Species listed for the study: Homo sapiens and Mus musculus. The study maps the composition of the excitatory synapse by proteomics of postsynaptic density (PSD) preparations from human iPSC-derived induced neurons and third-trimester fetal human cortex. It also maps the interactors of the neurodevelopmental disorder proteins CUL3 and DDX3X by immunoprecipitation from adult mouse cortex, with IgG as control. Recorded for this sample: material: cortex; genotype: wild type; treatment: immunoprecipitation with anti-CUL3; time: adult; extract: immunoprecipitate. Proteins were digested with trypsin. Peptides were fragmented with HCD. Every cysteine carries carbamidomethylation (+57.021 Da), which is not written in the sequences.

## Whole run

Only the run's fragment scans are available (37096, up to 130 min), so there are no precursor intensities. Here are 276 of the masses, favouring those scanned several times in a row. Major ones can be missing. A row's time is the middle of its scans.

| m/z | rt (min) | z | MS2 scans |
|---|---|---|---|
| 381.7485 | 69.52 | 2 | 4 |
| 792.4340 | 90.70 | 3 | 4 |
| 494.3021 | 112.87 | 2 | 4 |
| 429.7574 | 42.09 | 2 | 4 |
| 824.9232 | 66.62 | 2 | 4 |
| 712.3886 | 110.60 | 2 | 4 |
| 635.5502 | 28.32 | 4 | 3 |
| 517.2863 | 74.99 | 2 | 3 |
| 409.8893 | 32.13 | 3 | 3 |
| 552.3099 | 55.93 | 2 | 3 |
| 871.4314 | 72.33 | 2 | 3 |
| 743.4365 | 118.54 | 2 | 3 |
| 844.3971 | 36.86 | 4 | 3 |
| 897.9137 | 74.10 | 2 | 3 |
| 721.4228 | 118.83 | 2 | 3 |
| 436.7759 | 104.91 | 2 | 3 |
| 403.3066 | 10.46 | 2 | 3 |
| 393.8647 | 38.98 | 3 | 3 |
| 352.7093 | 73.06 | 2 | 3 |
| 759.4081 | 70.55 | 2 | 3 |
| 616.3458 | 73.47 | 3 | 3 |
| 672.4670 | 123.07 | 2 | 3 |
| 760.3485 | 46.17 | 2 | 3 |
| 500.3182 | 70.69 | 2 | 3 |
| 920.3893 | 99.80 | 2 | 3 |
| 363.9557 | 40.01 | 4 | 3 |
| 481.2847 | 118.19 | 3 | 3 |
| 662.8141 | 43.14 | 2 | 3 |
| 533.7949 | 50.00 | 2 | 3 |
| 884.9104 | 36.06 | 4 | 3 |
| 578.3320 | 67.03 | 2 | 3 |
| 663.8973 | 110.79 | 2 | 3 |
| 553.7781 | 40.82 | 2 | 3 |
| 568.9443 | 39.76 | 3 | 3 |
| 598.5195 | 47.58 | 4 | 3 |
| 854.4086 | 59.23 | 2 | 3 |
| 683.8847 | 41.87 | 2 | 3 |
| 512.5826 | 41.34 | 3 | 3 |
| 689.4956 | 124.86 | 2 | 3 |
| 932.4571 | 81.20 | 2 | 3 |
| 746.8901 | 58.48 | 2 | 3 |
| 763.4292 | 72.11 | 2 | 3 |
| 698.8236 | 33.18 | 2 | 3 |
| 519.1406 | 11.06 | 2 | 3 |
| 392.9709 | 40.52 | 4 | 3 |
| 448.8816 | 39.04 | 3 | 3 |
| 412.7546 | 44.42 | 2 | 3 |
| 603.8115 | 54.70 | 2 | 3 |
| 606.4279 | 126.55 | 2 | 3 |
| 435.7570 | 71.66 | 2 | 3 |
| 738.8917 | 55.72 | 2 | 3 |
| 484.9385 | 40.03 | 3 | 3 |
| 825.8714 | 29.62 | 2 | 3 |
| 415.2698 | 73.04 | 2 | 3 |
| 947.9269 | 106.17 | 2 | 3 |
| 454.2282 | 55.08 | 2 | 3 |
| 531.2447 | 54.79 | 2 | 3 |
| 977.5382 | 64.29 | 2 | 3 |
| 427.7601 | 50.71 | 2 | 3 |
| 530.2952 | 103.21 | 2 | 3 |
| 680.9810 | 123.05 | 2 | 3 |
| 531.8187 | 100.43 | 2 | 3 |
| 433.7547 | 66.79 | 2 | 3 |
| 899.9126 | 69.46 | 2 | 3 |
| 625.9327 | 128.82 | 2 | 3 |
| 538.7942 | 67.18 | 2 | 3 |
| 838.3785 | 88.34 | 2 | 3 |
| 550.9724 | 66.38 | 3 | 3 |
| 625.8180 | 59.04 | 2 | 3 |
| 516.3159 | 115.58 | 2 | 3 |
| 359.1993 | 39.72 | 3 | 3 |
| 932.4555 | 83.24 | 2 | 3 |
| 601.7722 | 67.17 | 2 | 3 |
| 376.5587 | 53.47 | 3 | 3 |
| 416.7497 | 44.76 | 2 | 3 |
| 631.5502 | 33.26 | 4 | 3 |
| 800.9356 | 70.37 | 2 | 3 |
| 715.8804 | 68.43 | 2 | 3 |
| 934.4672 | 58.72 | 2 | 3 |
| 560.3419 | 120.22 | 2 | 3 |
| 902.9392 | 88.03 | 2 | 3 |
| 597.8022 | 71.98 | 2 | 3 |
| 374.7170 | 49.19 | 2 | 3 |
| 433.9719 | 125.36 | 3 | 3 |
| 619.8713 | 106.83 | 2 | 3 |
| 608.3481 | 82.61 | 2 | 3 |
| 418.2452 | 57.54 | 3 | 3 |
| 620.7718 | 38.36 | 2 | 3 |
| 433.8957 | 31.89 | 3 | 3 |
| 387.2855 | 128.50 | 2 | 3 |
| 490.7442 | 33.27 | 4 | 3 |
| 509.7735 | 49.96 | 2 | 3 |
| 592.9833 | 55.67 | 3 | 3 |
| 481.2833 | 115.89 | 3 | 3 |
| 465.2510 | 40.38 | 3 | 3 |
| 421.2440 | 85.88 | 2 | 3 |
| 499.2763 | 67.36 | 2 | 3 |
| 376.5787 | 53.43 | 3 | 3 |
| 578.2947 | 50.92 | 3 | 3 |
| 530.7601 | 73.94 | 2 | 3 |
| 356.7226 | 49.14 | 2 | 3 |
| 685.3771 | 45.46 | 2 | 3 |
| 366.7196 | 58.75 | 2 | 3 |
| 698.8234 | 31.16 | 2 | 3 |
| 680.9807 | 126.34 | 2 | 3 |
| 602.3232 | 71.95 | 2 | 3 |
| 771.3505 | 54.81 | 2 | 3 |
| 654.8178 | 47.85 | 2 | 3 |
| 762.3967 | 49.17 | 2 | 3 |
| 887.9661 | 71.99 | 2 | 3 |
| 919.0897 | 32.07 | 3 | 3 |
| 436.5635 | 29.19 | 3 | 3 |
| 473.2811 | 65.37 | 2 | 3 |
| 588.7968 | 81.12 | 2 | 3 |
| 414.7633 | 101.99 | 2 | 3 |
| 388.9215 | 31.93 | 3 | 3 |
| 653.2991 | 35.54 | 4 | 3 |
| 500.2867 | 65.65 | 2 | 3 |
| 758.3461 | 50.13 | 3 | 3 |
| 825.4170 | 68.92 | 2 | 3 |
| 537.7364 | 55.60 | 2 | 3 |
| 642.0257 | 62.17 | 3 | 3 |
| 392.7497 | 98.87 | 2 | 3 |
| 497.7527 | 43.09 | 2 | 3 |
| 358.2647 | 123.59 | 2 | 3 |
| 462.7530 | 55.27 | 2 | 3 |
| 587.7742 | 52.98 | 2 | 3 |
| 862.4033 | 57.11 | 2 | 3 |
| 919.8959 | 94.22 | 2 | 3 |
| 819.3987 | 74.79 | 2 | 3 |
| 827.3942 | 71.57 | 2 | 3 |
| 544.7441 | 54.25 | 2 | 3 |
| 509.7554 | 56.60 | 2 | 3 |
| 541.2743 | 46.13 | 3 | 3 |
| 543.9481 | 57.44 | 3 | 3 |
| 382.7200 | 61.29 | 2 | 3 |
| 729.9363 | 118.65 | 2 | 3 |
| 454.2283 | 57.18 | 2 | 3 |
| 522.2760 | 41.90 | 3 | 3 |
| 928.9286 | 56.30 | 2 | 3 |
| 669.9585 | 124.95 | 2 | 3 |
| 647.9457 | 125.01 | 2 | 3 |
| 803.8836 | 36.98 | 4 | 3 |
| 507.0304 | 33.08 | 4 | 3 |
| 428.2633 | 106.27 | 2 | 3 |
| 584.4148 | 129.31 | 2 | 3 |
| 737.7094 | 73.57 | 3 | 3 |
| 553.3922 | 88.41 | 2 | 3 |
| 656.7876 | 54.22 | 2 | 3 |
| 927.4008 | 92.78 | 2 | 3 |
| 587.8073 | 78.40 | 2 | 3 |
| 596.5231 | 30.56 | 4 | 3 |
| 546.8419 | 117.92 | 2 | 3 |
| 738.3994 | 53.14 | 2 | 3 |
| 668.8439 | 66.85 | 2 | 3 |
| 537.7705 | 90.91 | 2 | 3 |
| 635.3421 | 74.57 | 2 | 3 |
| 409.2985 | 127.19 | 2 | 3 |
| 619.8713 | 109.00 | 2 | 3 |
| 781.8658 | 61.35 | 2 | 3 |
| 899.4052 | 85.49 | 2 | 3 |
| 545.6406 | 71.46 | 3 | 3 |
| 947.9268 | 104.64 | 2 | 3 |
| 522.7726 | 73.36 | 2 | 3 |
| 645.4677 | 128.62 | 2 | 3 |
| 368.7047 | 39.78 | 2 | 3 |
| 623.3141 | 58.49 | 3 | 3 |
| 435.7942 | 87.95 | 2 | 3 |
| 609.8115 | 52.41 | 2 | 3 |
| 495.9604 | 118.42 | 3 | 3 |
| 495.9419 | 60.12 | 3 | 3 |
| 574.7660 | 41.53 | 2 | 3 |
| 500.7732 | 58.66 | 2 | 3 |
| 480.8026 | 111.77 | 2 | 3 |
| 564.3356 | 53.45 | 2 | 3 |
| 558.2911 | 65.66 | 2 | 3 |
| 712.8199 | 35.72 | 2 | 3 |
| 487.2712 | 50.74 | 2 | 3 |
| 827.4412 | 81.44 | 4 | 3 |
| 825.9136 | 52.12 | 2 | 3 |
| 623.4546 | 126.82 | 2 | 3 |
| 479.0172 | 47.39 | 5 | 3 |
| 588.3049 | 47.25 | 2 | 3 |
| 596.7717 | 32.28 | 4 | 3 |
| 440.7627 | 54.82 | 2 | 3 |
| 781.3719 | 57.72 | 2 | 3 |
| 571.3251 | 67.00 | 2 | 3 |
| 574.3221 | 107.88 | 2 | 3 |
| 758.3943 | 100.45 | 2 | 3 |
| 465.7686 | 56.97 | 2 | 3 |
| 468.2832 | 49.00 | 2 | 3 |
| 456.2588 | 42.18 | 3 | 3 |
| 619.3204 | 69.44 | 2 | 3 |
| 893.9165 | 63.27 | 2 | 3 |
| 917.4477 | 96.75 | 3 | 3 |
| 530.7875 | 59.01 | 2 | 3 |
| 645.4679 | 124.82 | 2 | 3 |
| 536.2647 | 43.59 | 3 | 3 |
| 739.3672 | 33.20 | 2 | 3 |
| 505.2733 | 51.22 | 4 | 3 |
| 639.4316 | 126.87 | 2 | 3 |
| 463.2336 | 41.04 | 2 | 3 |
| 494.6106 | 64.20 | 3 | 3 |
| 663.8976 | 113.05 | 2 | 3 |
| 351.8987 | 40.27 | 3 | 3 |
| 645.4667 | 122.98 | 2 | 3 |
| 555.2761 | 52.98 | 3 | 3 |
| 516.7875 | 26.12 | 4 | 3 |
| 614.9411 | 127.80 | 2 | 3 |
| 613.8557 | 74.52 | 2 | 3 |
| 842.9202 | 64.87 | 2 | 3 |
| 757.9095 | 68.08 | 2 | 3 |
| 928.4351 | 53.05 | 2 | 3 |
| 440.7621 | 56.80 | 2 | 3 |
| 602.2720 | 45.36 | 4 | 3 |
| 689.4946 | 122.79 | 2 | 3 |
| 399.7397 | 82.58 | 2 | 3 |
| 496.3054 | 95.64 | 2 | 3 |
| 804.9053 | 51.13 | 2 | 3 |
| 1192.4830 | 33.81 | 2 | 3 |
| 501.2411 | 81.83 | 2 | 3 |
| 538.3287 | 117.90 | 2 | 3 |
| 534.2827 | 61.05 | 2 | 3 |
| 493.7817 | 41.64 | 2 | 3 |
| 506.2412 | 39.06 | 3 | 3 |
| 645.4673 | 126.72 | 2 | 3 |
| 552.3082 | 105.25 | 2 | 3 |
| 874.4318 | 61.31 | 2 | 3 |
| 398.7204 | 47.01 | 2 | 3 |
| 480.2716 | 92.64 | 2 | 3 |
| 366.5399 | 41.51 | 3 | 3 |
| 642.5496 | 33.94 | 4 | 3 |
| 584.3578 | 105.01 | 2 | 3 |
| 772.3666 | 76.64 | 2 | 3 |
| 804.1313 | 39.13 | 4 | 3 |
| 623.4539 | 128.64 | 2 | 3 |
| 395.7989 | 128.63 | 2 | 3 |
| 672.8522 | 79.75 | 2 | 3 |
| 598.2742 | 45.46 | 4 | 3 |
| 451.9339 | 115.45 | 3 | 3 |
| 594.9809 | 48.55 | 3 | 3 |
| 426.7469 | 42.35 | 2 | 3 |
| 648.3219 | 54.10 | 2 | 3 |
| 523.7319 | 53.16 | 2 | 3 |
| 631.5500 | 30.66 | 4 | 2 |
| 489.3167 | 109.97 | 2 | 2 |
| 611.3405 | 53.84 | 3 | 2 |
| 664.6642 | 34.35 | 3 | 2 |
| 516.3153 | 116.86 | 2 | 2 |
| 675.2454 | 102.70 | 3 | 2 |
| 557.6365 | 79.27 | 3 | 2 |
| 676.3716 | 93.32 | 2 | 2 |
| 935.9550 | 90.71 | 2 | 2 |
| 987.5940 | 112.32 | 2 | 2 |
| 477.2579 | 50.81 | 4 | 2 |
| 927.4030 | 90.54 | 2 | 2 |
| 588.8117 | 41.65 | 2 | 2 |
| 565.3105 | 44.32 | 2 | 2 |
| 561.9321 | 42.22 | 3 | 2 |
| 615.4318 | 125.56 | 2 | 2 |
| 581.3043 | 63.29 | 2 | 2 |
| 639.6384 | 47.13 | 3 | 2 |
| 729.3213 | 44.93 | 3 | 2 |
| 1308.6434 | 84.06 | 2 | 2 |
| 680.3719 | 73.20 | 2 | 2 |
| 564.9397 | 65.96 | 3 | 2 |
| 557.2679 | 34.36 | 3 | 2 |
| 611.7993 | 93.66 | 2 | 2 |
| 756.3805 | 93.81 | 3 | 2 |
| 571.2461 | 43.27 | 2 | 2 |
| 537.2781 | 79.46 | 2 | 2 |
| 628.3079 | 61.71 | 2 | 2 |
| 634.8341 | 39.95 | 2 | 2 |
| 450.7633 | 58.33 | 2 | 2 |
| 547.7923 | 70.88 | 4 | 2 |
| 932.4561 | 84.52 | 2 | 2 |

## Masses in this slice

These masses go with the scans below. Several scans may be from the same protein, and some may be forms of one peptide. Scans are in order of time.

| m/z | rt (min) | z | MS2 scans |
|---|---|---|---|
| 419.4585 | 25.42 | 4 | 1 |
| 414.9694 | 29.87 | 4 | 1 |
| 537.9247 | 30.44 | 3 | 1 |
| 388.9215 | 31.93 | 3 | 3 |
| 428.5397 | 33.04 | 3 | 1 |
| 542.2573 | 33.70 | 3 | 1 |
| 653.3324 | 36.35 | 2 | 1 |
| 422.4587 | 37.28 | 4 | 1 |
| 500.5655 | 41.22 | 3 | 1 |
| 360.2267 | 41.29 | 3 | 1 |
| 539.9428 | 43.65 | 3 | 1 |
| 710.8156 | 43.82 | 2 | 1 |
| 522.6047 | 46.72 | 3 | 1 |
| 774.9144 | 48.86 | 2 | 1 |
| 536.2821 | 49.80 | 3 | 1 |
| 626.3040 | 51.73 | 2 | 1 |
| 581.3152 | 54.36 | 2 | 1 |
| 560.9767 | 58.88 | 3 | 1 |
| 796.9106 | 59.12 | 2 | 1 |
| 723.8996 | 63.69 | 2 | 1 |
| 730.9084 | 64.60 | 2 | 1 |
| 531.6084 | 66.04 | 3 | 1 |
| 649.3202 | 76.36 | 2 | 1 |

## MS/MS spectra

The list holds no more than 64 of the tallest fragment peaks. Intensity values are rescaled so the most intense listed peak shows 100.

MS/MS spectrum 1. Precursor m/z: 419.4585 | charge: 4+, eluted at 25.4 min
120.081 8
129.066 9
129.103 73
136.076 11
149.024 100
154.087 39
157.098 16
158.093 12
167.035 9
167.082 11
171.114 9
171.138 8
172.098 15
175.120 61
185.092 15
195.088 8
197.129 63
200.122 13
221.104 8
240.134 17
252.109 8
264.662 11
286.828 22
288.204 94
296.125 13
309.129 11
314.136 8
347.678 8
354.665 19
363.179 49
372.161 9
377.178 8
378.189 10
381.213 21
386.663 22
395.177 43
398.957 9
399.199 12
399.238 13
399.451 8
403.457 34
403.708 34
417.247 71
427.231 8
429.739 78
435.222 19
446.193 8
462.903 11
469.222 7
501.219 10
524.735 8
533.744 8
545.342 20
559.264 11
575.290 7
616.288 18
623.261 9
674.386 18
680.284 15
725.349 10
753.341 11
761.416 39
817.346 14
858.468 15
Peptide: [-17.0265]-QLM[+15.9949]HNGHPSEKEIR - firm
From: Spectrin beta chain, non-erythrocytic 1 (Sptbn1, Q62261)
Peak identities: 157.098 internal-PS-CO, 158.093 y1-NH3, 167.082 internal-PS-H2O, 175.120 y1, 185.092 internal-PS, 195.088 internal-GH, 197.129 a2, 200.122 y3-H2O 2+, 252.109 internal-HN, 264.662 y4-NH3 2+, 286.828 y7 3+, 288.204 y2, 296.125 internal-PSE-H2O, 309.129 internal-HNG, 314.136 internal-PSE, 372.161 b3, 381.213 y6 2+, 399.238 y3-H2O, 403.457 precursor-CH4SO 4+, 403.708 precursor-CH4SO 4+ M+1, 417.247 y3, 429.739 y7 2+, 435.222 y11 3+, 446.193 internal-HNGH, 501.219 b9 2+, 545.342 y4, 559.264 b5-CH4SO, 575.290 y10-NH3 2+, 616.288 b6-CH4SO, 623.261 b5, 674.386 y5, 680.284 b6, 753.341 b7-CH4SO, 761.416 y6, 817.346 b7, 858.468 y7

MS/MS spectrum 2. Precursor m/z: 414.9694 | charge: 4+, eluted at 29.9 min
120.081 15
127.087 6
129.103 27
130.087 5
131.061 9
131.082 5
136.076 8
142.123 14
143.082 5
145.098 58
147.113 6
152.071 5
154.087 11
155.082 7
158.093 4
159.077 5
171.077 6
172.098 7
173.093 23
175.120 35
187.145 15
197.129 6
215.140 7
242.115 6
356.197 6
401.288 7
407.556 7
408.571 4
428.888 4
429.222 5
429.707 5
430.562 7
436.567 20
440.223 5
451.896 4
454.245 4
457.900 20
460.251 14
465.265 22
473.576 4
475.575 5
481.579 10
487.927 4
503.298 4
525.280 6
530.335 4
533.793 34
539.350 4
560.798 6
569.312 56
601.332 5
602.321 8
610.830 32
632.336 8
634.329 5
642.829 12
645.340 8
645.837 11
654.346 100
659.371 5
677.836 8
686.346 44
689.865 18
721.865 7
Peptide: ITASM[+15.9949]AHNREELLR - firm
From: Band 3 anion transport protein (Slc4a1, P04919)
Peak identities: 158.093 y1-NH3, 175.120 y1, 187.145 a2, 197.129 b2-H2O, 215.140 b2, 356.197 y8 3+, 401.288 y3, 428.888 y10 3+, 429.222 y10 3+ M+1, 457.900 y11 3+, 465.265 y7 2+, 481.579 y12 3+, 525.280 y8-NH3 2+, 530.335 y4, 533.793 y8 2+, 560.798 y9-NH3 2+, 569.312 y9 2+, 610.830 y10-CH4SO 2+, 642.829 y10 2+, 654.346 y11-CH4SO 2+, 659.371 y5, 677.836 y11-NH3 2+, 686.346 y11 2+, 689.865 y12-CH4SO 2+, 721.865 y12 2+

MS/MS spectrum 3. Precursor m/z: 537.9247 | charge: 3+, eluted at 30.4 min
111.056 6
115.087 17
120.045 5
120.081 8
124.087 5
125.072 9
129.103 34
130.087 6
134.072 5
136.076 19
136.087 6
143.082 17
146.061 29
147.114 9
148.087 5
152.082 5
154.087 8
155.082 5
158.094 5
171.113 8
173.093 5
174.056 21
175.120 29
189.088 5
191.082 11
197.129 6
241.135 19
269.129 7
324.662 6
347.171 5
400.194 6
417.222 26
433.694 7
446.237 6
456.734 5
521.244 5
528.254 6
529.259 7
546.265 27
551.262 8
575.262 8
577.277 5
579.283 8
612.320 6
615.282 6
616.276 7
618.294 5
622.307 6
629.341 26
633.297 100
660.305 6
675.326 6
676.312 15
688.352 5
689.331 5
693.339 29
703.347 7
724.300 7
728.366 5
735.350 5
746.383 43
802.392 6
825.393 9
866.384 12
Peptide: AAM[+15.9949]RETW[+3.9949]LSENQR - good
From: Spectrin beta chain, non-erythrocytic 1 (Sptbn1, Q62261) (or a close relative)
Peak identities: 115.087 a2, 125.072 b2-H2O, 143.082 b2, 158.094 y1-NH3, 175.120 y1, 400.194 y3-NH3, 417.222 y3, 433.694 b7 2+, 528.254 y4-H2O, 546.265 y4, 575.262 b5, 577.277 internal-RETW[+3.9949], 615.282 y5-H2O, 616.276 y5-NH3, 633.297 y5, 676.312 b6, 703.347 y11-CH4SO 2+, 728.366 y6-H2O, 735.350 y11 2+, 746.383 y6, 802.392 b7-CH4SO, 866.384 b7

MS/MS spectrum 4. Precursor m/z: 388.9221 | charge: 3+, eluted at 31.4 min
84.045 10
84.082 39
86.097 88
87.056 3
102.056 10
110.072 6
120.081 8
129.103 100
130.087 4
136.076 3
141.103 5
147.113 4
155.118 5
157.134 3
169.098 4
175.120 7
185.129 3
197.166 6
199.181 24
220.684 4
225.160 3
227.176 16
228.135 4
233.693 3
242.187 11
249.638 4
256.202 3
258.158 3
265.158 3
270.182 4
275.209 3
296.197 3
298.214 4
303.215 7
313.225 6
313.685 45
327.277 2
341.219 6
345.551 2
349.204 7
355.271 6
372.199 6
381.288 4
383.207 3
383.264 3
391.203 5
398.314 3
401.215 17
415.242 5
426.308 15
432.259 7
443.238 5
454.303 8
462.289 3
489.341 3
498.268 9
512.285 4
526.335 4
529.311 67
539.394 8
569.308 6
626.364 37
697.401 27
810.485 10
Peptide: IKIIAPPERK - firm
From: Actin, cytoplasmic 1 (Actb, P60710) (or a close relative)
Peak identities: 84.045 imm. E-H2O, 84.082 imm. K-NH3, 86.097 imm. L/I, 102.056 imm. E, 129.103 y1-H2O, 130.087 y1-NH3, 141.103 internal-AP-CO, 147.113 y1, 157.134 internal-IA-CO, 169.098 internal-AP, 185.129 internal-IA, 199.181 internal-II-CO, 225.160 b2-NH3, 227.176 internal-II, 242.187 b2, 265.158 y4 2+, 298.214 internal-IIA, 303.215 y2, 313.685 y5 2+, 327.277 a3, 349.204 y6 2+, 355.271 b3, 383.207 internal-PER, 426.308 internal-KIIA, 432.259 y3, 462.289 y8 2+, 512.285 y4-NH3, 526.335 y9 2+, 529.311 y4, 539.394 b5, 626.364 y5, 697.401 y6, 810.485 y7

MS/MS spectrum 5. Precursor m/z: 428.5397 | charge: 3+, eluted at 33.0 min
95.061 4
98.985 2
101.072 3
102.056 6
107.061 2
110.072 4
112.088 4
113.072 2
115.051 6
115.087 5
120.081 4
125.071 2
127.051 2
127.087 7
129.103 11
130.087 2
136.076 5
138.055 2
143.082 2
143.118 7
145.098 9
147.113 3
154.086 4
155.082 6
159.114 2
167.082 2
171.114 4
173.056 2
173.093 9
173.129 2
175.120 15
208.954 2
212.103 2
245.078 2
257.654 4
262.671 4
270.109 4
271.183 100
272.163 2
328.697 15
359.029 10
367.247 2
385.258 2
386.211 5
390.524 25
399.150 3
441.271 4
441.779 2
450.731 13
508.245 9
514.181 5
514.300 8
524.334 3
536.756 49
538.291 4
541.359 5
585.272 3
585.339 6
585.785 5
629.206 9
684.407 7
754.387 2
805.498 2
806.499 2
Peptide: GGPGDEDDPLRR - firm
From: Band 3 anion transport protein (Slc4a1, P04919)
Peak identities: 102.056 imm. E, 112.088 imm. R-NH3, 115.051 b2, 127.087 internal-GP-CO, 155.082 internal-GP, 173.056 internal-GD, 175.120 y1, 212.103 b3, 245.078 internal-DE, 262.671 y4-NH3 2+, 270.109 internal-PGD, 271.183 y4 2+, 328.697 y5 2+, 367.247 internal-PLR, 386.211 y6 2+, 390.524 y10 3+, 399.150 internal-PGDE, 450.731 y7 2+, 508.245 y8 2+, 514.181 internal-PGDED, 524.334 y4-NH3, 536.756 y9 2+, 541.359 y4, 629.206 internal-PGDEDD, 754.387 y6-NH3

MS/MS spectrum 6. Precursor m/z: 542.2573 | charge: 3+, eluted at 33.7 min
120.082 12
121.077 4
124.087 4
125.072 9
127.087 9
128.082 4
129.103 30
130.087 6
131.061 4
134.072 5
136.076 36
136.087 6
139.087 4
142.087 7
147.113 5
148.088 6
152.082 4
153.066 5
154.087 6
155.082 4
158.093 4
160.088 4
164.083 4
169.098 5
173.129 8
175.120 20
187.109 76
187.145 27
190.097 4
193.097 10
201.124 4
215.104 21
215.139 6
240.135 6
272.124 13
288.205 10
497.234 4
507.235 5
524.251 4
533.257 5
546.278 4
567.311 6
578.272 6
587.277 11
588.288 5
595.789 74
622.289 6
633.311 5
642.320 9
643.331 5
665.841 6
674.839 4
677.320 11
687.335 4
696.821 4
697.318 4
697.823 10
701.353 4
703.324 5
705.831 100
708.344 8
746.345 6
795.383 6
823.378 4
Peptide: DVGYPNRDGAYQNR - good
From: IQ motif and SEC7 domain-containing protein 2 (Iqsec2, Q5DU25)
Peak identities: 136.076 imm. Y, 158.093 y1-NH3, 175.120 y1, 187.109 a2, 215.104 b2, 272.124 b3, 587.277 y10-NH3 2+, 595.789 y10 2+, 677.320 y11 2+, 696.821 y12-H2O 2+, 697.318 y12-NH3 2+, 705.831 y12 2+, 708.344 y6, 823.378 y7

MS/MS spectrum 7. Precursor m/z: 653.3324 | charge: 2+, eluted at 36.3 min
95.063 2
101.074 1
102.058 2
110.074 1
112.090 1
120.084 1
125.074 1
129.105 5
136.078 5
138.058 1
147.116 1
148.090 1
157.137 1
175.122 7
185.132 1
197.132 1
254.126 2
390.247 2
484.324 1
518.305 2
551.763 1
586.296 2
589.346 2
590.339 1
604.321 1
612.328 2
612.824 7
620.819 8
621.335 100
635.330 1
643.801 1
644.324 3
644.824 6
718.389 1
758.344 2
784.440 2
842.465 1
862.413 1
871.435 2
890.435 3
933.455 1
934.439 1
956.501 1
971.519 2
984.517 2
Peptide: NREAASELLM[+15.9949]R - good
From: Spectrin beta chain, non-erythrocytic 1 (Sptbn1, Q62261)
Peak identities: 175.122 y1, 254.126 b2-NH3, 484.324 y4-CH4SO, 621.335 precursor-CH4SO 2+, 644.324 precursor-H2O 2+, 644.824 precursor-NH3 2+, 758.344 b7, 871.435 b8, 971.519 y9-CH4SO, 984.517 b9

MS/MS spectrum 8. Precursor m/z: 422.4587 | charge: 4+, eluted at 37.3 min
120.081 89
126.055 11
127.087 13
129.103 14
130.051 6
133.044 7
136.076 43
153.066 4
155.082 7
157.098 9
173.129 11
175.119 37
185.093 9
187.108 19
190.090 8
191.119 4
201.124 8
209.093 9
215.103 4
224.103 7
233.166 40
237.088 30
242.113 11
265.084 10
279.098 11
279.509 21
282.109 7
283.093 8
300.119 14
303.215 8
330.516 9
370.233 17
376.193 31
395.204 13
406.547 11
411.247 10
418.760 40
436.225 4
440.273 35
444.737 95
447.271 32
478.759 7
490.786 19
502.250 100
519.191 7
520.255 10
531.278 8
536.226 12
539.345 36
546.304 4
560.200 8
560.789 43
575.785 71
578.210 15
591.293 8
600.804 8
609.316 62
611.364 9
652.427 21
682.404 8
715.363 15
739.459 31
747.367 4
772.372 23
Peptide: [+42.0106]-QEYDESGPSIVHRK - good
From: Actin, cytoplasmic 1 (Actb, P60710) (or a close relative)
Peak identities: 129.103 y1-H2O, 136.076 imm. Y, 224.103 internal-SGP-H2O, 242.113 internal-SGP, 279.509 y7 3+, 282.109 b2-H2O, 283.093 b2-NH3, 300.119 b2, 303.215 y2, 370.233 y6 2+, 418.760 y7 2+, 440.273 y3, 447.271 y8 2+, 490.786 y9 2+, 539.345 y4, 546.304 y10-H2O 2+, 560.200 b4-H2O, 578.210 b4, 652.427 y5, 739.459 y6

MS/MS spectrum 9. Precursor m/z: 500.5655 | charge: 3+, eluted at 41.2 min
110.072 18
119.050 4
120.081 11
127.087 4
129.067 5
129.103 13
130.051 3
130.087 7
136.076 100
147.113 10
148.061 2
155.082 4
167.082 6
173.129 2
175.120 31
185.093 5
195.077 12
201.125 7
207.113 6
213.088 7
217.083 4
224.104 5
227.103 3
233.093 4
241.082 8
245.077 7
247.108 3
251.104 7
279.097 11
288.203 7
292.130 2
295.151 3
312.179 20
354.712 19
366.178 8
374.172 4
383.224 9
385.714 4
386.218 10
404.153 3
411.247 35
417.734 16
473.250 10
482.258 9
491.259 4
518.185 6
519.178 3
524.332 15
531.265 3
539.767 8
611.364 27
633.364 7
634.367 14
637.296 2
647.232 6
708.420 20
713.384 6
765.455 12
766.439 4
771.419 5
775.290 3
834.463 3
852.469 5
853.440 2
Peptide: [-17.0265]-QEYDESGPSIVHR - firm
From: Actin, cytoplasmic 1 (Actb, P60710) (or a close relative)
Peak identities: 110.072 imm. H, 127.087 internal-GP-CO, 136.076 imm. Y, 155.082 internal-GP, 167.082 internal-PS-H2O, 173.129 internal-SI-CO, 175.120 y1, 185.093 internal-PS, 201.125 internal-SI, 213.088 a2, 217.083 internal-ES, 241.082 b2, 245.077 internal-DE, 251.104 internal-YD-CO, 279.097 internal-YD, 295.151 y2-NH3, 312.179 y2, 354.712 y6 2+, 383.224 y7 2+, 411.247 y3, 417.734 y8-H2O 2+, 482.258 y9-H2O 2+, 491.259 y9 2+, 519.178 b4, 524.332 y4, 539.767 y10-H2O 2+, 611.364 y5, 708.420 y6, 834.463 y8-H2O, 852.469 y8

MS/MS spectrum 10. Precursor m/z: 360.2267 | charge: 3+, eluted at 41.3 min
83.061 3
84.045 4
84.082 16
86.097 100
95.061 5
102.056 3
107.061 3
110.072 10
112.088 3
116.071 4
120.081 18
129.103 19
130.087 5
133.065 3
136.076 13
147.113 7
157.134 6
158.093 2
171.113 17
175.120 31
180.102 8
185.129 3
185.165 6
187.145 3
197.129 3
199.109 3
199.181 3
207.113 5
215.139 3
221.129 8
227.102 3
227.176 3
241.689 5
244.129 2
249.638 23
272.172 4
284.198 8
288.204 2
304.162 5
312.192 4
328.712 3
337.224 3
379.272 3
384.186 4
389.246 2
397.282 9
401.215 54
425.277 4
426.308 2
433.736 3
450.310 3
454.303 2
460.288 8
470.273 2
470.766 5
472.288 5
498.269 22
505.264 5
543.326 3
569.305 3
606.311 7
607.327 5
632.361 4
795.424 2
Peptide: [+42.0106]-IKIIAPPER - good
From: Actin, cytoplasmic 1 (Actb, P60710) (or a close relative)
Peak identities: 84.045 imm. E-H2O, 84.082 imm. K-NH3, 86.097 imm. L/I, 102.056 imm. E, 112.088 imm. R-NH3, 157.134 internal-IA-CO, 158.093 y1-NH3, 175.120 y1, 185.129 internal-IA, 199.109 internal-PE-CO, 199.181 internal-II-CO, 227.102 internal-PE, 227.176 internal-II, 249.638 y4 2+, 284.198 b2, 304.162 y2, 379.272 b3-H2O, 384.186 y3-NH3, 397.282 b3, 401.215 y3, 426.308 internal-KIIA, 498.269 y4, 569.305 y5

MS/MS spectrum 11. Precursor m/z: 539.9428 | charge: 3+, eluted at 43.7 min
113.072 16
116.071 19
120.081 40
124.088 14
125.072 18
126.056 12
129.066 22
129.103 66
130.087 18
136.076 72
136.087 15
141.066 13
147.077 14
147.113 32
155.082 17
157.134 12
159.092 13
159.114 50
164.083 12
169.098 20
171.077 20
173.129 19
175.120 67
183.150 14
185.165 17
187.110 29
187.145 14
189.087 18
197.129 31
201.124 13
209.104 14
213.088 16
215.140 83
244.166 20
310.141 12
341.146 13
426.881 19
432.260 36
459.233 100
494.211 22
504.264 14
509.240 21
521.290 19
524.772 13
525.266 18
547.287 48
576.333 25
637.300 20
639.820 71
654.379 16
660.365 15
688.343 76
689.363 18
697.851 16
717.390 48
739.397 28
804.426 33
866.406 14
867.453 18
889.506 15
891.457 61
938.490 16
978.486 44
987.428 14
Peptide: ELPPDQAQYCIKR - firm
From: Alpha-actinin-2 (Actn2, Q9JI91)
Peak identities: 136.076 imm. Y, 175.120 y1, 215.140 a2, 310.141 internal-PPD, 341.146 internal-PDQ, 426.881 y10 3+, 459.233 y11 3+, 509.240 internal-PPDQA, 525.266 y8-NH3 2+, 576.333 y4, 637.300 internal-PPDQAQ, 639.820 y10 2+, 688.343 y11 2+, 739.397 y5, 867.453 y6, 938.490 y7

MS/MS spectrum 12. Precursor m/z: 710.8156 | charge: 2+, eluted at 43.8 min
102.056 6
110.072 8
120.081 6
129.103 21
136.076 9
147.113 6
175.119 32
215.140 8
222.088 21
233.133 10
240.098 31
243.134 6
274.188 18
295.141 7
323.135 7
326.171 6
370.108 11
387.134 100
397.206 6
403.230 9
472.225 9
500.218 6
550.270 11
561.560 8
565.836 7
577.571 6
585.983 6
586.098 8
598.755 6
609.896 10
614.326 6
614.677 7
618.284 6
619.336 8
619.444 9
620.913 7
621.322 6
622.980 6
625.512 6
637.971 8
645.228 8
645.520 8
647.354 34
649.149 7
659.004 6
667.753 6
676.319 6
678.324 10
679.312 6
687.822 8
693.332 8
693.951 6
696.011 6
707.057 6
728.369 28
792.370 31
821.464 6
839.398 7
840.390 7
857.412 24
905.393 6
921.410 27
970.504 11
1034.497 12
Peptide: [-17.0265]-QQM[+15.9949]LENQM[+15.9949]EVR - firm
From: Spectrin beta chain, non-erythrocytic 1 (Sptbn1, Q62261)
Peak identities: 102.056 imm. E, 175.119 y1, 215.140 internal-LE-CO, 222.088 b2-H2O, 240.098 b2, 243.134 internal-LE, 274.188 y2, 323.135 b3-CH4SO, 370.108 b3-NH3, 387.134 b3, 403.230 y3, 472.225 a4, 500.218 b4, 550.270 y4, 614.326 y5-CH4SO, 678.324 y5, 728.369 y6-CH4SO, 792.370 y6, 857.412 y7-CH4SO, 921.410 y7, 970.504 y8-CH4SO, 1034.497 y8

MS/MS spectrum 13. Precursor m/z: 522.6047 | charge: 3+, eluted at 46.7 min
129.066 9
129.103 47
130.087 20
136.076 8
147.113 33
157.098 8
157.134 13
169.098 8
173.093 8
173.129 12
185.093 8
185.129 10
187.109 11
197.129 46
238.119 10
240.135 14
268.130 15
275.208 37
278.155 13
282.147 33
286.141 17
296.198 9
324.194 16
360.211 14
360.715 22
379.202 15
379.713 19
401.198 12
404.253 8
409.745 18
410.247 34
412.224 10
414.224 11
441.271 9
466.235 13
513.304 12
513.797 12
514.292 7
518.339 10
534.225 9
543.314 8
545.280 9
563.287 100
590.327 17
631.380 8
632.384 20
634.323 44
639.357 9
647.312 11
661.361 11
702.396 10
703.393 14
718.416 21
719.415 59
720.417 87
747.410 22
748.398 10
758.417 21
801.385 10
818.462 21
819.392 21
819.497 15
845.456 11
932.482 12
Peptide: M[+15.9949]Q[+0.9840]KEITALAPSTMK - good
From: Actin, cytoplasmic 1 (Actb, P60710) (or a close relative)
Peak identities: 129.103 y1-H2O, 130.087 y1-NH3, 147.113 y1, 268.130 internal-PST-H2O, 278.155 y2, 282.147 y5 2+, 286.141 internal-PST, 379.202 y3, 401.198 b7-H2O 2+, 466.235 y4, 534.225 b4, 545.280 y5-H2O, 563.287 y5, 634.323 y6, 647.312 b5, 747.410 y7, 801.385 b7-H2O, 819.392 b7, 932.482 b8

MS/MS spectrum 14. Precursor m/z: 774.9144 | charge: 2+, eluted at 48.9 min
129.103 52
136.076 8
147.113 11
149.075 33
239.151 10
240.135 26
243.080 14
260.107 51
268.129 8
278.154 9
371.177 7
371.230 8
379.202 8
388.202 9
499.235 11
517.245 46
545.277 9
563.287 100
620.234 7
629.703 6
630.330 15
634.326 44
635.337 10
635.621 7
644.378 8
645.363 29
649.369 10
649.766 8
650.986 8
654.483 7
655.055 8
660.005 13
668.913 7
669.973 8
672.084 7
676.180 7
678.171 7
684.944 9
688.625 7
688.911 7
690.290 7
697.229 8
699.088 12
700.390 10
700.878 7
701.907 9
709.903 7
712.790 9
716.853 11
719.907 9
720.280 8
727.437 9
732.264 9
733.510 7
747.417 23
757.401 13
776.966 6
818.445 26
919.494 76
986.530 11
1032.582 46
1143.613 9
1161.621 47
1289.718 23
Compared with scan 13, the neutral mass is about 16.98 Da lighter. Recurring here: that scan's y1, y2, y3, y5 and y6. Moved by the same mass: that scan's b4 to 517.245, b5 to 630.330.
Peptide: MQKEITALAPSTMK - firm
From: Actin, cytoplasmic 1 (Actb, P60710) (or a close relative)
Peak identities: 129.103 y1-H2O, 147.113 y1, 243.080 b2-NH3, 260.107 b2, 278.154 y2, 371.177 b3-NH3, 371.230 internal-KEI, 379.202 y3, 388.202 b3, 499.235 b4-H2O, 517.245 b4, 545.277 y5-H2O, 563.287 y5, 630.330 b5, 634.326 y6, 645.363 y12 2+, 700.390 y13-H2O 2+, 700.878 y13-NH3 2+, 818.445 y8, 919.494 y9, 986.530 b9, 1032.582 y10, 1143.613 y11-H2O, 1161.621 y11, 1289.718 y12

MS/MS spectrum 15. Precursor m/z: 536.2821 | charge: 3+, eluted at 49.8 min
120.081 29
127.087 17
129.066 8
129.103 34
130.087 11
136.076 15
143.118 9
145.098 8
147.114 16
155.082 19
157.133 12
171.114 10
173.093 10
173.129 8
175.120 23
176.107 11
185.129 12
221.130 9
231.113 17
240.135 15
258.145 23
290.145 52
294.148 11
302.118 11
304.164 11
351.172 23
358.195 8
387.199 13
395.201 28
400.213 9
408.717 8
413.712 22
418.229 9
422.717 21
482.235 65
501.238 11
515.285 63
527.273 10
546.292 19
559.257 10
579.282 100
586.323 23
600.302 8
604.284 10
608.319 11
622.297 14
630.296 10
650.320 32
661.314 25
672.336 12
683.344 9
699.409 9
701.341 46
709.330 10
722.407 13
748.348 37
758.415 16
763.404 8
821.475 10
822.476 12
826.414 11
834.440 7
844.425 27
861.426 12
Peptide: [+42.0106]-MQKEITALAPSTM[+15.9949]K - good
From: Actin, cytoplasmic 1 (Actb, P60710) (or a close relative)
Peak identities: 129.103 y1-H2O, 130.087 y1-NH3, 147.114 y1, 258.145 y5-CH4SO 2+, 290.145 y5 2+, 294.148 y2, 302.118 b2, 387.199 b6 2+, 395.201 y3, 408.717 y8-H2O 2+, 413.712 b7-H2O 2+, 418.229 y4-CH4SO, 422.717 b7 2+, 515.285 y5-CH4SO, 559.257 b4, 579.282 y5, 586.323 y6-CH4SO, 650.320 y6, 672.336 b5, 699.409 y7-CH4SO, 763.404 y7, 826.414 b7-H2O, 834.440 y8, 844.425 b7

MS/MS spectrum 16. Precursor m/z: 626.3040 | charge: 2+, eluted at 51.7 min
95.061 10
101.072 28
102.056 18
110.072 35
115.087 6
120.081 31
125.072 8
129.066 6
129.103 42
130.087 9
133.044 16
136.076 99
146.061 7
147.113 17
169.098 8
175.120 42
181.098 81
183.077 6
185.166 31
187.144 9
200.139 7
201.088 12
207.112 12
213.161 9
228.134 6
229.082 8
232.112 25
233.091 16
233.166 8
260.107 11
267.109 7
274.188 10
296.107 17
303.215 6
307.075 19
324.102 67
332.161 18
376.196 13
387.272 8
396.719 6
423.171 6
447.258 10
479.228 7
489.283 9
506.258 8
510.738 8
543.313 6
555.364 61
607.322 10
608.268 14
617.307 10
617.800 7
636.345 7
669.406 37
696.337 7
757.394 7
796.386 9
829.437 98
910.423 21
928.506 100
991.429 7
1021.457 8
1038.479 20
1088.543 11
Peptide: YCVCNPALVR - firm
From: IQ motif and SEC7 domain-containing protein 2 (Iqsec2, Q5DU25)
Peak identities: 133.044 imm. C(cam), 136.076 imm. Y, 169.098 internal-PA, 175.120 y1, 185.166 internal-LV-CO, 213.161 internal-LV, 232.112 internal-CV-CO, 260.107 internal-CV, 274.188 y2, 296.107 a2, 324.102 b2, 387.272 y3, 423.171 b3, 555.364 y5, 669.406 y6, 829.437 y7, 928.506 y8, 1088.543 y9

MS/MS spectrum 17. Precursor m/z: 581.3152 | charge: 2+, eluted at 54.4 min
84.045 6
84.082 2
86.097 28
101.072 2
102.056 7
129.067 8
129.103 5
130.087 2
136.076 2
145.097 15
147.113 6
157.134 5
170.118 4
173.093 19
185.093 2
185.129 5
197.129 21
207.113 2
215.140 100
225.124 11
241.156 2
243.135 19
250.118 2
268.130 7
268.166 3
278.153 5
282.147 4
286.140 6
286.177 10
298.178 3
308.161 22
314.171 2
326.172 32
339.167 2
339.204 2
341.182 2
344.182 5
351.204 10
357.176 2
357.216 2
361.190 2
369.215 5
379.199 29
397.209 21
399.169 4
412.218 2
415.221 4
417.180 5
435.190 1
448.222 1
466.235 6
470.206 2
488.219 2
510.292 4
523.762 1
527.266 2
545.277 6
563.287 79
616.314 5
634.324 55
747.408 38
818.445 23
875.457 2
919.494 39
Compared with scan 14, this peptide measures about 387.20 Da lighter. Shared peaks include that scan's y1, y2, y3, y5, y6, y8 and y9. Shifted by that mass: that scan's b5 to 243.135 (b2 here).
Peptide: EITALAPSTMK - firm
From: Actin, cytoplasmic 1 (Actb, P60710) (or a close relative)
Peak identities: 84.045 imm. E-H2O, 84.082 imm. K-NH3, 86.097 imm. L/I, 102.056 a1, 129.103 y1-H2O, 130.087 y1-NH3, 145.097 internal-TA-CO, 147.113 y1, 157.134 internal-AL-CO, 173.093 internal-TA, 185.093 internal-PS, 185.129 internal-AL, 215.140 a2, 225.124 b2-H2O, 243.135 b2, 268.130 internal-PST-H2O, 268.166 internal-ITA-H2O, 278.153 y2, 282.147 y5 2+, 286.140 internal-PST, 286.177 internal-ITA, 326.172 b3-H2O, 344.182 b3, 357.176 internal-APST, 357.216 internal-TALA, 361.190 y3-H2O, 369.215 internal-LAPS, 379.199 y3, 397.209 b4-H2O, 415.221 b4, 417.180 internal-PSTM, 448.222 y4-H2O, 466.235 y4, 510.292 b5-H2O, 545.277 y5-H2O, 563.287 y5, 616.314 y6-H2O, 634.324 y6, 747.408 y7, 818.445 y8, 919.494 y9

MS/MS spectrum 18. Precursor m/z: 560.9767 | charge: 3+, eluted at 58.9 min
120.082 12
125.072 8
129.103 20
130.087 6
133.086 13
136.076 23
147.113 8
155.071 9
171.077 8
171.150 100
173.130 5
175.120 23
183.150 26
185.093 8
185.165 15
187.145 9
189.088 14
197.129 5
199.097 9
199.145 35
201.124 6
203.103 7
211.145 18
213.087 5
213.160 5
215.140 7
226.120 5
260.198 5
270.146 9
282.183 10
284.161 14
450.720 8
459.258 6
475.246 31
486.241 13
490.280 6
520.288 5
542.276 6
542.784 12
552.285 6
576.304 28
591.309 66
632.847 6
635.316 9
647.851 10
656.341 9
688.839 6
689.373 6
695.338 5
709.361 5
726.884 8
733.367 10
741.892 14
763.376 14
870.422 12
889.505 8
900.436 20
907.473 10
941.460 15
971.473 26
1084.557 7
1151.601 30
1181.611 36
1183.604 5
Peptide: VVSTLPITHQDW[+15.9949]LR - fair
Peak identities: 171.077 internal-ST-H2O, 171.150 a2, 175.120 y1, 183.150 internal-LP-CO, 187.145 internal-TL-CO, 189.088 internal-ST, 197.129 internal-TL-H2O, 199.145 b2, 211.145 internal-LP, 215.140 internal-TL, 486.241 y7 2+, 490.280 y3, 542.784 y8 2+, 591.309 y9 2+, 647.851 y10 2+, 689.373 y11-H2O 2+, 733.367 y5, 741.892 y12 2+, 870.422 y6, 971.473 y7, 1084.557 y8, 1181.611 y9

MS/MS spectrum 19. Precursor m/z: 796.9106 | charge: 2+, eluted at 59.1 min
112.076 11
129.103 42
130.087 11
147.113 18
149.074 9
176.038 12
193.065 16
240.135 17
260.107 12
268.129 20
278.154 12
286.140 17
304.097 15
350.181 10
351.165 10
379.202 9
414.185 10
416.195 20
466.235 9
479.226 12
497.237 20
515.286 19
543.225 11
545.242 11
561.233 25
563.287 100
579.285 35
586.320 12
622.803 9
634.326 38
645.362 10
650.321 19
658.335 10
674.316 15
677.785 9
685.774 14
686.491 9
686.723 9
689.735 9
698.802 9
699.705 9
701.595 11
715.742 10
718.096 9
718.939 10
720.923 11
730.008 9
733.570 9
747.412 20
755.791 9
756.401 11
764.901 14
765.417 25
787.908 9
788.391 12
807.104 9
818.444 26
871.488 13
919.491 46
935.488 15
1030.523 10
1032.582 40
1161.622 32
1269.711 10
Compared with scan 13, this peptide measures about 27.01 Da heavier. The peaks in common include scan 13's y1, y2, y3, y4, y5, y6 and y7. Shifted by that mass: that scan's b4 to 561.233, b5 to 674.316.
Peptide: [+27.9949]-M[+15.9949]QKEITALAPSTMK - good
From: Actin, cytoplasmic 1 (Actb, P60710) (or a close relative)
Peak identities: 129.103 y1-H2O, 130.087 y1-NH3, 147.113 y1, 176.038 b1, 268.129 internal-PST-H2O, 278.154 y2, 286.140 internal-PST, 304.097 b2, 379.202 y3, 414.185 b3-H2O, 466.235 y4, 497.237 b4-CH4SO, 543.225 b4-H2O, 561.233 b4, 563.287 y5, 634.326 y6, 645.362 y12 2+, 658.335 b12 2+, 674.316 b5, 747.412 y7, 787.908 precursor-H2O 2+, 788.391 precursor-NH3 2+, 818.444 y8, 919.491 y9, 1030.523 b9, 1032.582 y10, 1161.622 y11

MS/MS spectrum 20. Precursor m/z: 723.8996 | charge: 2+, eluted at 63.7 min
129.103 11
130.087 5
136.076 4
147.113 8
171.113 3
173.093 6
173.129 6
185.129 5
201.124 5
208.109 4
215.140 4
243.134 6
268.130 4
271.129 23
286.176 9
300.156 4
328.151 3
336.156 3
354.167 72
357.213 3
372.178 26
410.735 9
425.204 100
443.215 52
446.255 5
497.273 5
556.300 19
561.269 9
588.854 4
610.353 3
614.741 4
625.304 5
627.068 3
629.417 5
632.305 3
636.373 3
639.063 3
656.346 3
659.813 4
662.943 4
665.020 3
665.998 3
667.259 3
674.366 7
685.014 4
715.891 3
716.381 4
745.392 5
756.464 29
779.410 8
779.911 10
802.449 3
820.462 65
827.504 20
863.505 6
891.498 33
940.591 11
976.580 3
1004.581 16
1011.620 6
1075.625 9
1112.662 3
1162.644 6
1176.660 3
Peptide: [+27.9949]-EITALAPSTM[+15.9949]KIK - good
From: Actin, cytoplasmic 1 (Actb, P60710) (or a close relative)
Peak identities: 129.103 y1-H2O, 130.087 y1-NH3, 147.113 y1, 173.093 internal-TA, 185.129 internal-AL, 215.140 internal-IT, 243.134 a2, 271.129 b2, 286.176 internal-ITA, 354.167 b3-H2O, 357.213 internal-TALA, 372.178 b3, 410.735 y7 2+, 425.204 b4-H2O, 443.215 b4, 446.255 y8 2+, 556.300 b5, 561.269 internal-PSTM[+15.9949]K, 636.373 y5, 756.464 y7-CH4SO, 802.449 y7-H2O, 820.462 y7, 827.504 y8-CH4SO, 891.498 y8, 940.591 y9-CH4SO, 1004.581 y9, 1011.620 y10-CH4SO, 1075.625 y10, 1176.660 y11

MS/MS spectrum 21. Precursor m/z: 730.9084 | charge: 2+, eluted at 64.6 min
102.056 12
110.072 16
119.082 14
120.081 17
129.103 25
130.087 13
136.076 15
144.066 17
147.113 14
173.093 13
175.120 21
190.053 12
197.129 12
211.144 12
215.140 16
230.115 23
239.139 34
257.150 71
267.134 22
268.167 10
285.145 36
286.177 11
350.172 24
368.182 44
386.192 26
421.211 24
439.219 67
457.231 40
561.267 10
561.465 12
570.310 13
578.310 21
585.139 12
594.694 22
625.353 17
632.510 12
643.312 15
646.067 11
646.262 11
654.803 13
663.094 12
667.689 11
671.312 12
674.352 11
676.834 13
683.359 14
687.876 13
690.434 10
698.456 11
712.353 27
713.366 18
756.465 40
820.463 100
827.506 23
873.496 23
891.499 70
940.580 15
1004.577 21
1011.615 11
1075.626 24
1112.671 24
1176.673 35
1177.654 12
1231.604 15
Compared with scan 20, this peptide measures about 14.02 Da heavier. The peaks in common include that scan's y1, y7, y8, y9, y10 and y11. Shifted by that mass: that scan's b2 to 285.145, b3 to 386.192, b4 to 457.231, b5 to 570.310.
Peptide: [+42.0106]-EITALAPSTM[+15.9949]KIK - good
From: Actin, cytoplasmic 1 (Actb, P60710) (or a close relative)
Peak identities: 102.056 imm. E, 129.103 y1-H2O, 130.087 y1-NH3, 144.066 a1, 147.113 y1, 173.093 internal-TA, 197.129 internal-IT-H2O, 215.140 internal-IT, 257.150 a2, 267.134 b2-H2O, 268.167 internal-ITA-H2O, 285.145 b2, 286.177 internal-ITA, 368.182 b3-H2O, 386.192 b3, 439.219 b4-H2O, 457.231 b4, 570.310 b5, 674.352 internal-PSTM[+15.9949]KI, 756.465 y7-CH4SO, 820.463 y7, 827.506 y8-CH4SO, 873.496 y8-H2O, 891.499 y8, 940.580 y9-CH4SO, 1004.577 y9, 1075.626 y10, 1112.671 y11-CH4SO, 1176.673 y11

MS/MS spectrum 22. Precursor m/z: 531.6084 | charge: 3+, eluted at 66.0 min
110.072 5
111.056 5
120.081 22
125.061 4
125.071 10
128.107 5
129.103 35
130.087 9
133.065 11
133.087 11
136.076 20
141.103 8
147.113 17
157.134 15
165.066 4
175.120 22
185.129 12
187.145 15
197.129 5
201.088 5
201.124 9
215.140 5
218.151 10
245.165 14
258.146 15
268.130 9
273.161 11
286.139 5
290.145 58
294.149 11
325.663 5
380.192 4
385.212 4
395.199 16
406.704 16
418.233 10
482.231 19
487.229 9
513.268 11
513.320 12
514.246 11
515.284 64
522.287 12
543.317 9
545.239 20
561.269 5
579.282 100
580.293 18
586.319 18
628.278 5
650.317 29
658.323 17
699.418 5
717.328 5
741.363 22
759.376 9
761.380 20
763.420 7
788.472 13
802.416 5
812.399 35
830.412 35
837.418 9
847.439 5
Compared with scan 15, this peptide measures about 14.02 Da lighter. The peaks in common include scan 15's y1, y2, y3, y5, y5 2+ and y6. Moved by the same mass, divided by the ion's charge: scan 15's b4 to 545.239, b5 to 658.323, b6 2+ to 380.192, b7 to 830.412.
Peptide: [+27.9949]-MQKEITALAPSTM[+15.9949]K - good
From: Actin, cytoplasmic 1 (Actb, P60710) (or a close relative)
Peak identities: 129.103 y1-H2O, 130.087 y1-NH3, 147.113 y1, 157.134 internal-AL-CO, 185.129 internal-AL, 187.145 internal-IT-CO, 197.129 internal-IT-H2O, 215.140 internal-IT, 258.146 y5-CH4SO 2+, 268.130 internal-PST-H2O, 286.139 internal-PST, 290.145 y5 2+, 294.149 y2, 325.663 y6 2+, 380.192 b6 2+, 395.199 y3, 406.704 b7-H2O 2+, 418.233 y4-CH4SO, 482.231 y4, 515.284 y5-CH4SO, 545.239 b4, 561.269 y5-H2O, 579.282 y5, 586.319 y6-CH4SO, 650.317 y6, 658.323 b5, 741.363 b6-H2O, 759.376 b6, 802.416 a7, 812.399 b7-H2O, 830.412 b7

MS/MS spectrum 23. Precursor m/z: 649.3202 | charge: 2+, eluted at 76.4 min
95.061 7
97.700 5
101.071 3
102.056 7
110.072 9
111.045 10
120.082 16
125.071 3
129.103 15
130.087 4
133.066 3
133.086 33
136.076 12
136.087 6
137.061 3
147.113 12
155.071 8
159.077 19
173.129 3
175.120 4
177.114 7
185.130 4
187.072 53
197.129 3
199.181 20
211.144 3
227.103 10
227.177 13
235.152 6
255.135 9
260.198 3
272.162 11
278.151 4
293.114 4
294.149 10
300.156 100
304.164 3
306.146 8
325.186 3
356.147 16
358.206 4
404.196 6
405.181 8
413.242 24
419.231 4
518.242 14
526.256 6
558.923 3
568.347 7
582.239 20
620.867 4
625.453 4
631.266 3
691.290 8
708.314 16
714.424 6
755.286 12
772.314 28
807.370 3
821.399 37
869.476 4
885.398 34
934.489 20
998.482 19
Peptide: DALLLW[+3.9949]CQM[+15.9949]K - good
From: Spectrin beta chain, non-erythrocytic 1 (Sptbn1, Q62261) (or a close relative)
Peak identities: 101.071 imm. Q, 129.103 y1-H2O, 130.087 y1-NH3, 147.113 y1, 159.077 a2, 185.130 internal-AL, 187.072 b2, 199.181 internal-LL-CO, 227.177 internal-LL, 272.162 a3, 294.149 y2, 300.156 b3, 304.164 internal-LW[+3.9949], 404.196 y3-H2O, 405.181 y3-NH3, 413.242 b4, 518.242 y4-CH4SO, 582.239 y4, 708.314 y5-CH4SO, 755.286 y5-NH3, 772.314 y5, 821.399 y6-CH4SO, 885.398 y6, 934.489 y7-CH4SO, 998.482 y7

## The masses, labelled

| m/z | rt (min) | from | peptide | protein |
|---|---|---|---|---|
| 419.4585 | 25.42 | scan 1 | [-17.0265]-QLM[+15.9949]HNGHPSEKEIR | Sptbn1 |
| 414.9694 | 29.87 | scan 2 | ITASM[+15.9949]AHNREELLR | Slc4a1 |
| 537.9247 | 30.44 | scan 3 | AAM[+15.9949]RETW[+3.9949]LSENQR | Sptbn1 (or a close relative) |
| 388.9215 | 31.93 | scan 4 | IKIIAPPERK | Actb (or a close relative) |
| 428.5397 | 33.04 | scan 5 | GGPGDEDDPLRR | Slc4a1 |
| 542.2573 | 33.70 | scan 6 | DVGYPNRDGAYQNR | Iqsec2 |
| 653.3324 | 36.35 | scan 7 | NREAASELLM[+15.9949]R | Sptbn1 |
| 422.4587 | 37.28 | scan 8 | [+42.0106]-QEYDESGPSIVHRK | Actb (or a close relative) |
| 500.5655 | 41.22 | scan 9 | [-17.0265]-QEYDESGPSIVHR | Actb (or a close relative) |
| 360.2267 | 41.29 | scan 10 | [+42.0106]-IKIIAPPER | Actb (or a close relative) |
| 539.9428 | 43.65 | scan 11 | ELPPDQAQYCIKR | Actn2 |
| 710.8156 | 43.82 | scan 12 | [-17.0265]-QQM[+15.9949]LENQM[+15.9949]EVR | Sptbn1 |
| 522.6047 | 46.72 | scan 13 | M[+15.9949]Q[+0.9840]KEITALAPSTMK | Actb (or a close relative) |
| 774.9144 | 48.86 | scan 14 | MQKEITALAPSTMK | Actb (or a close relative) |
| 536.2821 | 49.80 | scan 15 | [+42.0106]-MQKEITALAPSTM[+15.9949]K | Actb (or a close relative) |
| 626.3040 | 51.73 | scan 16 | YCVCNPALVR | Iqsec2 |
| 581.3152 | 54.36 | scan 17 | EITALAPSTMK | Actb (or a close relative) |
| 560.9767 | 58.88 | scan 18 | VVSTLPITHQDW[+15.9949]LR (uncertain) | - |
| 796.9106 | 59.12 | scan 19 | [+27.9949]-M[+15.9949]QKEITALAPSTMK | Actb (or a close relative) |
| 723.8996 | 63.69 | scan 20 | [+27.9949]-EITALAPSTM[+15.9949]KIK | Actb (or a close relative) |
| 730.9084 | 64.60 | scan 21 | [+42.0106]-EITALAPSTM[+15.9949]KIK | Actb (or a close relative) |
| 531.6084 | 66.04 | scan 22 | [+27.9949]-MQKEITALAPSTM[+15.9949]K | Actb (or a close relative) |
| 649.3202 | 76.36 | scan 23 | DALLLW[+3.9949]CQM[+15.9949]K | Sptbn1 (or a close relative) |

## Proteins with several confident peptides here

- Scans 1, 3, 7, 12 and 23: 5 peptides of Spectrin beta chain, non-erythrocytic 1 (Sptbn1, Q62261). These scans cover residues 177-186, 431-443, 914-927, 1260-1270 and 1422-1432 of its 2363 residues. 2 of the peptides could also come from a close relative.
- Scans 2 and 5: 2 peptides of Band 3 anion transport protein (Slc4a1, P04919). These scans cover residues 309-322 and 382-393 of its 929 residues.
- Scans 4, 8, 9, 10, 13, 14, 15, 17, 19, 20, 21 and 22: 7 peptides of Actin, cytoplasmic 1 (Actb, P60710). These scans cover residues 313-336 and 360-373 of its 375 residues. Each could also come from a close relative.
- Scans 6 and 16: 2 peptides of IQ motif and SEC7 domain-containing protein 2 (Iqsec2, Q5DU25). These scans cover residues 113-126 and 854-863 of its 1478 residues.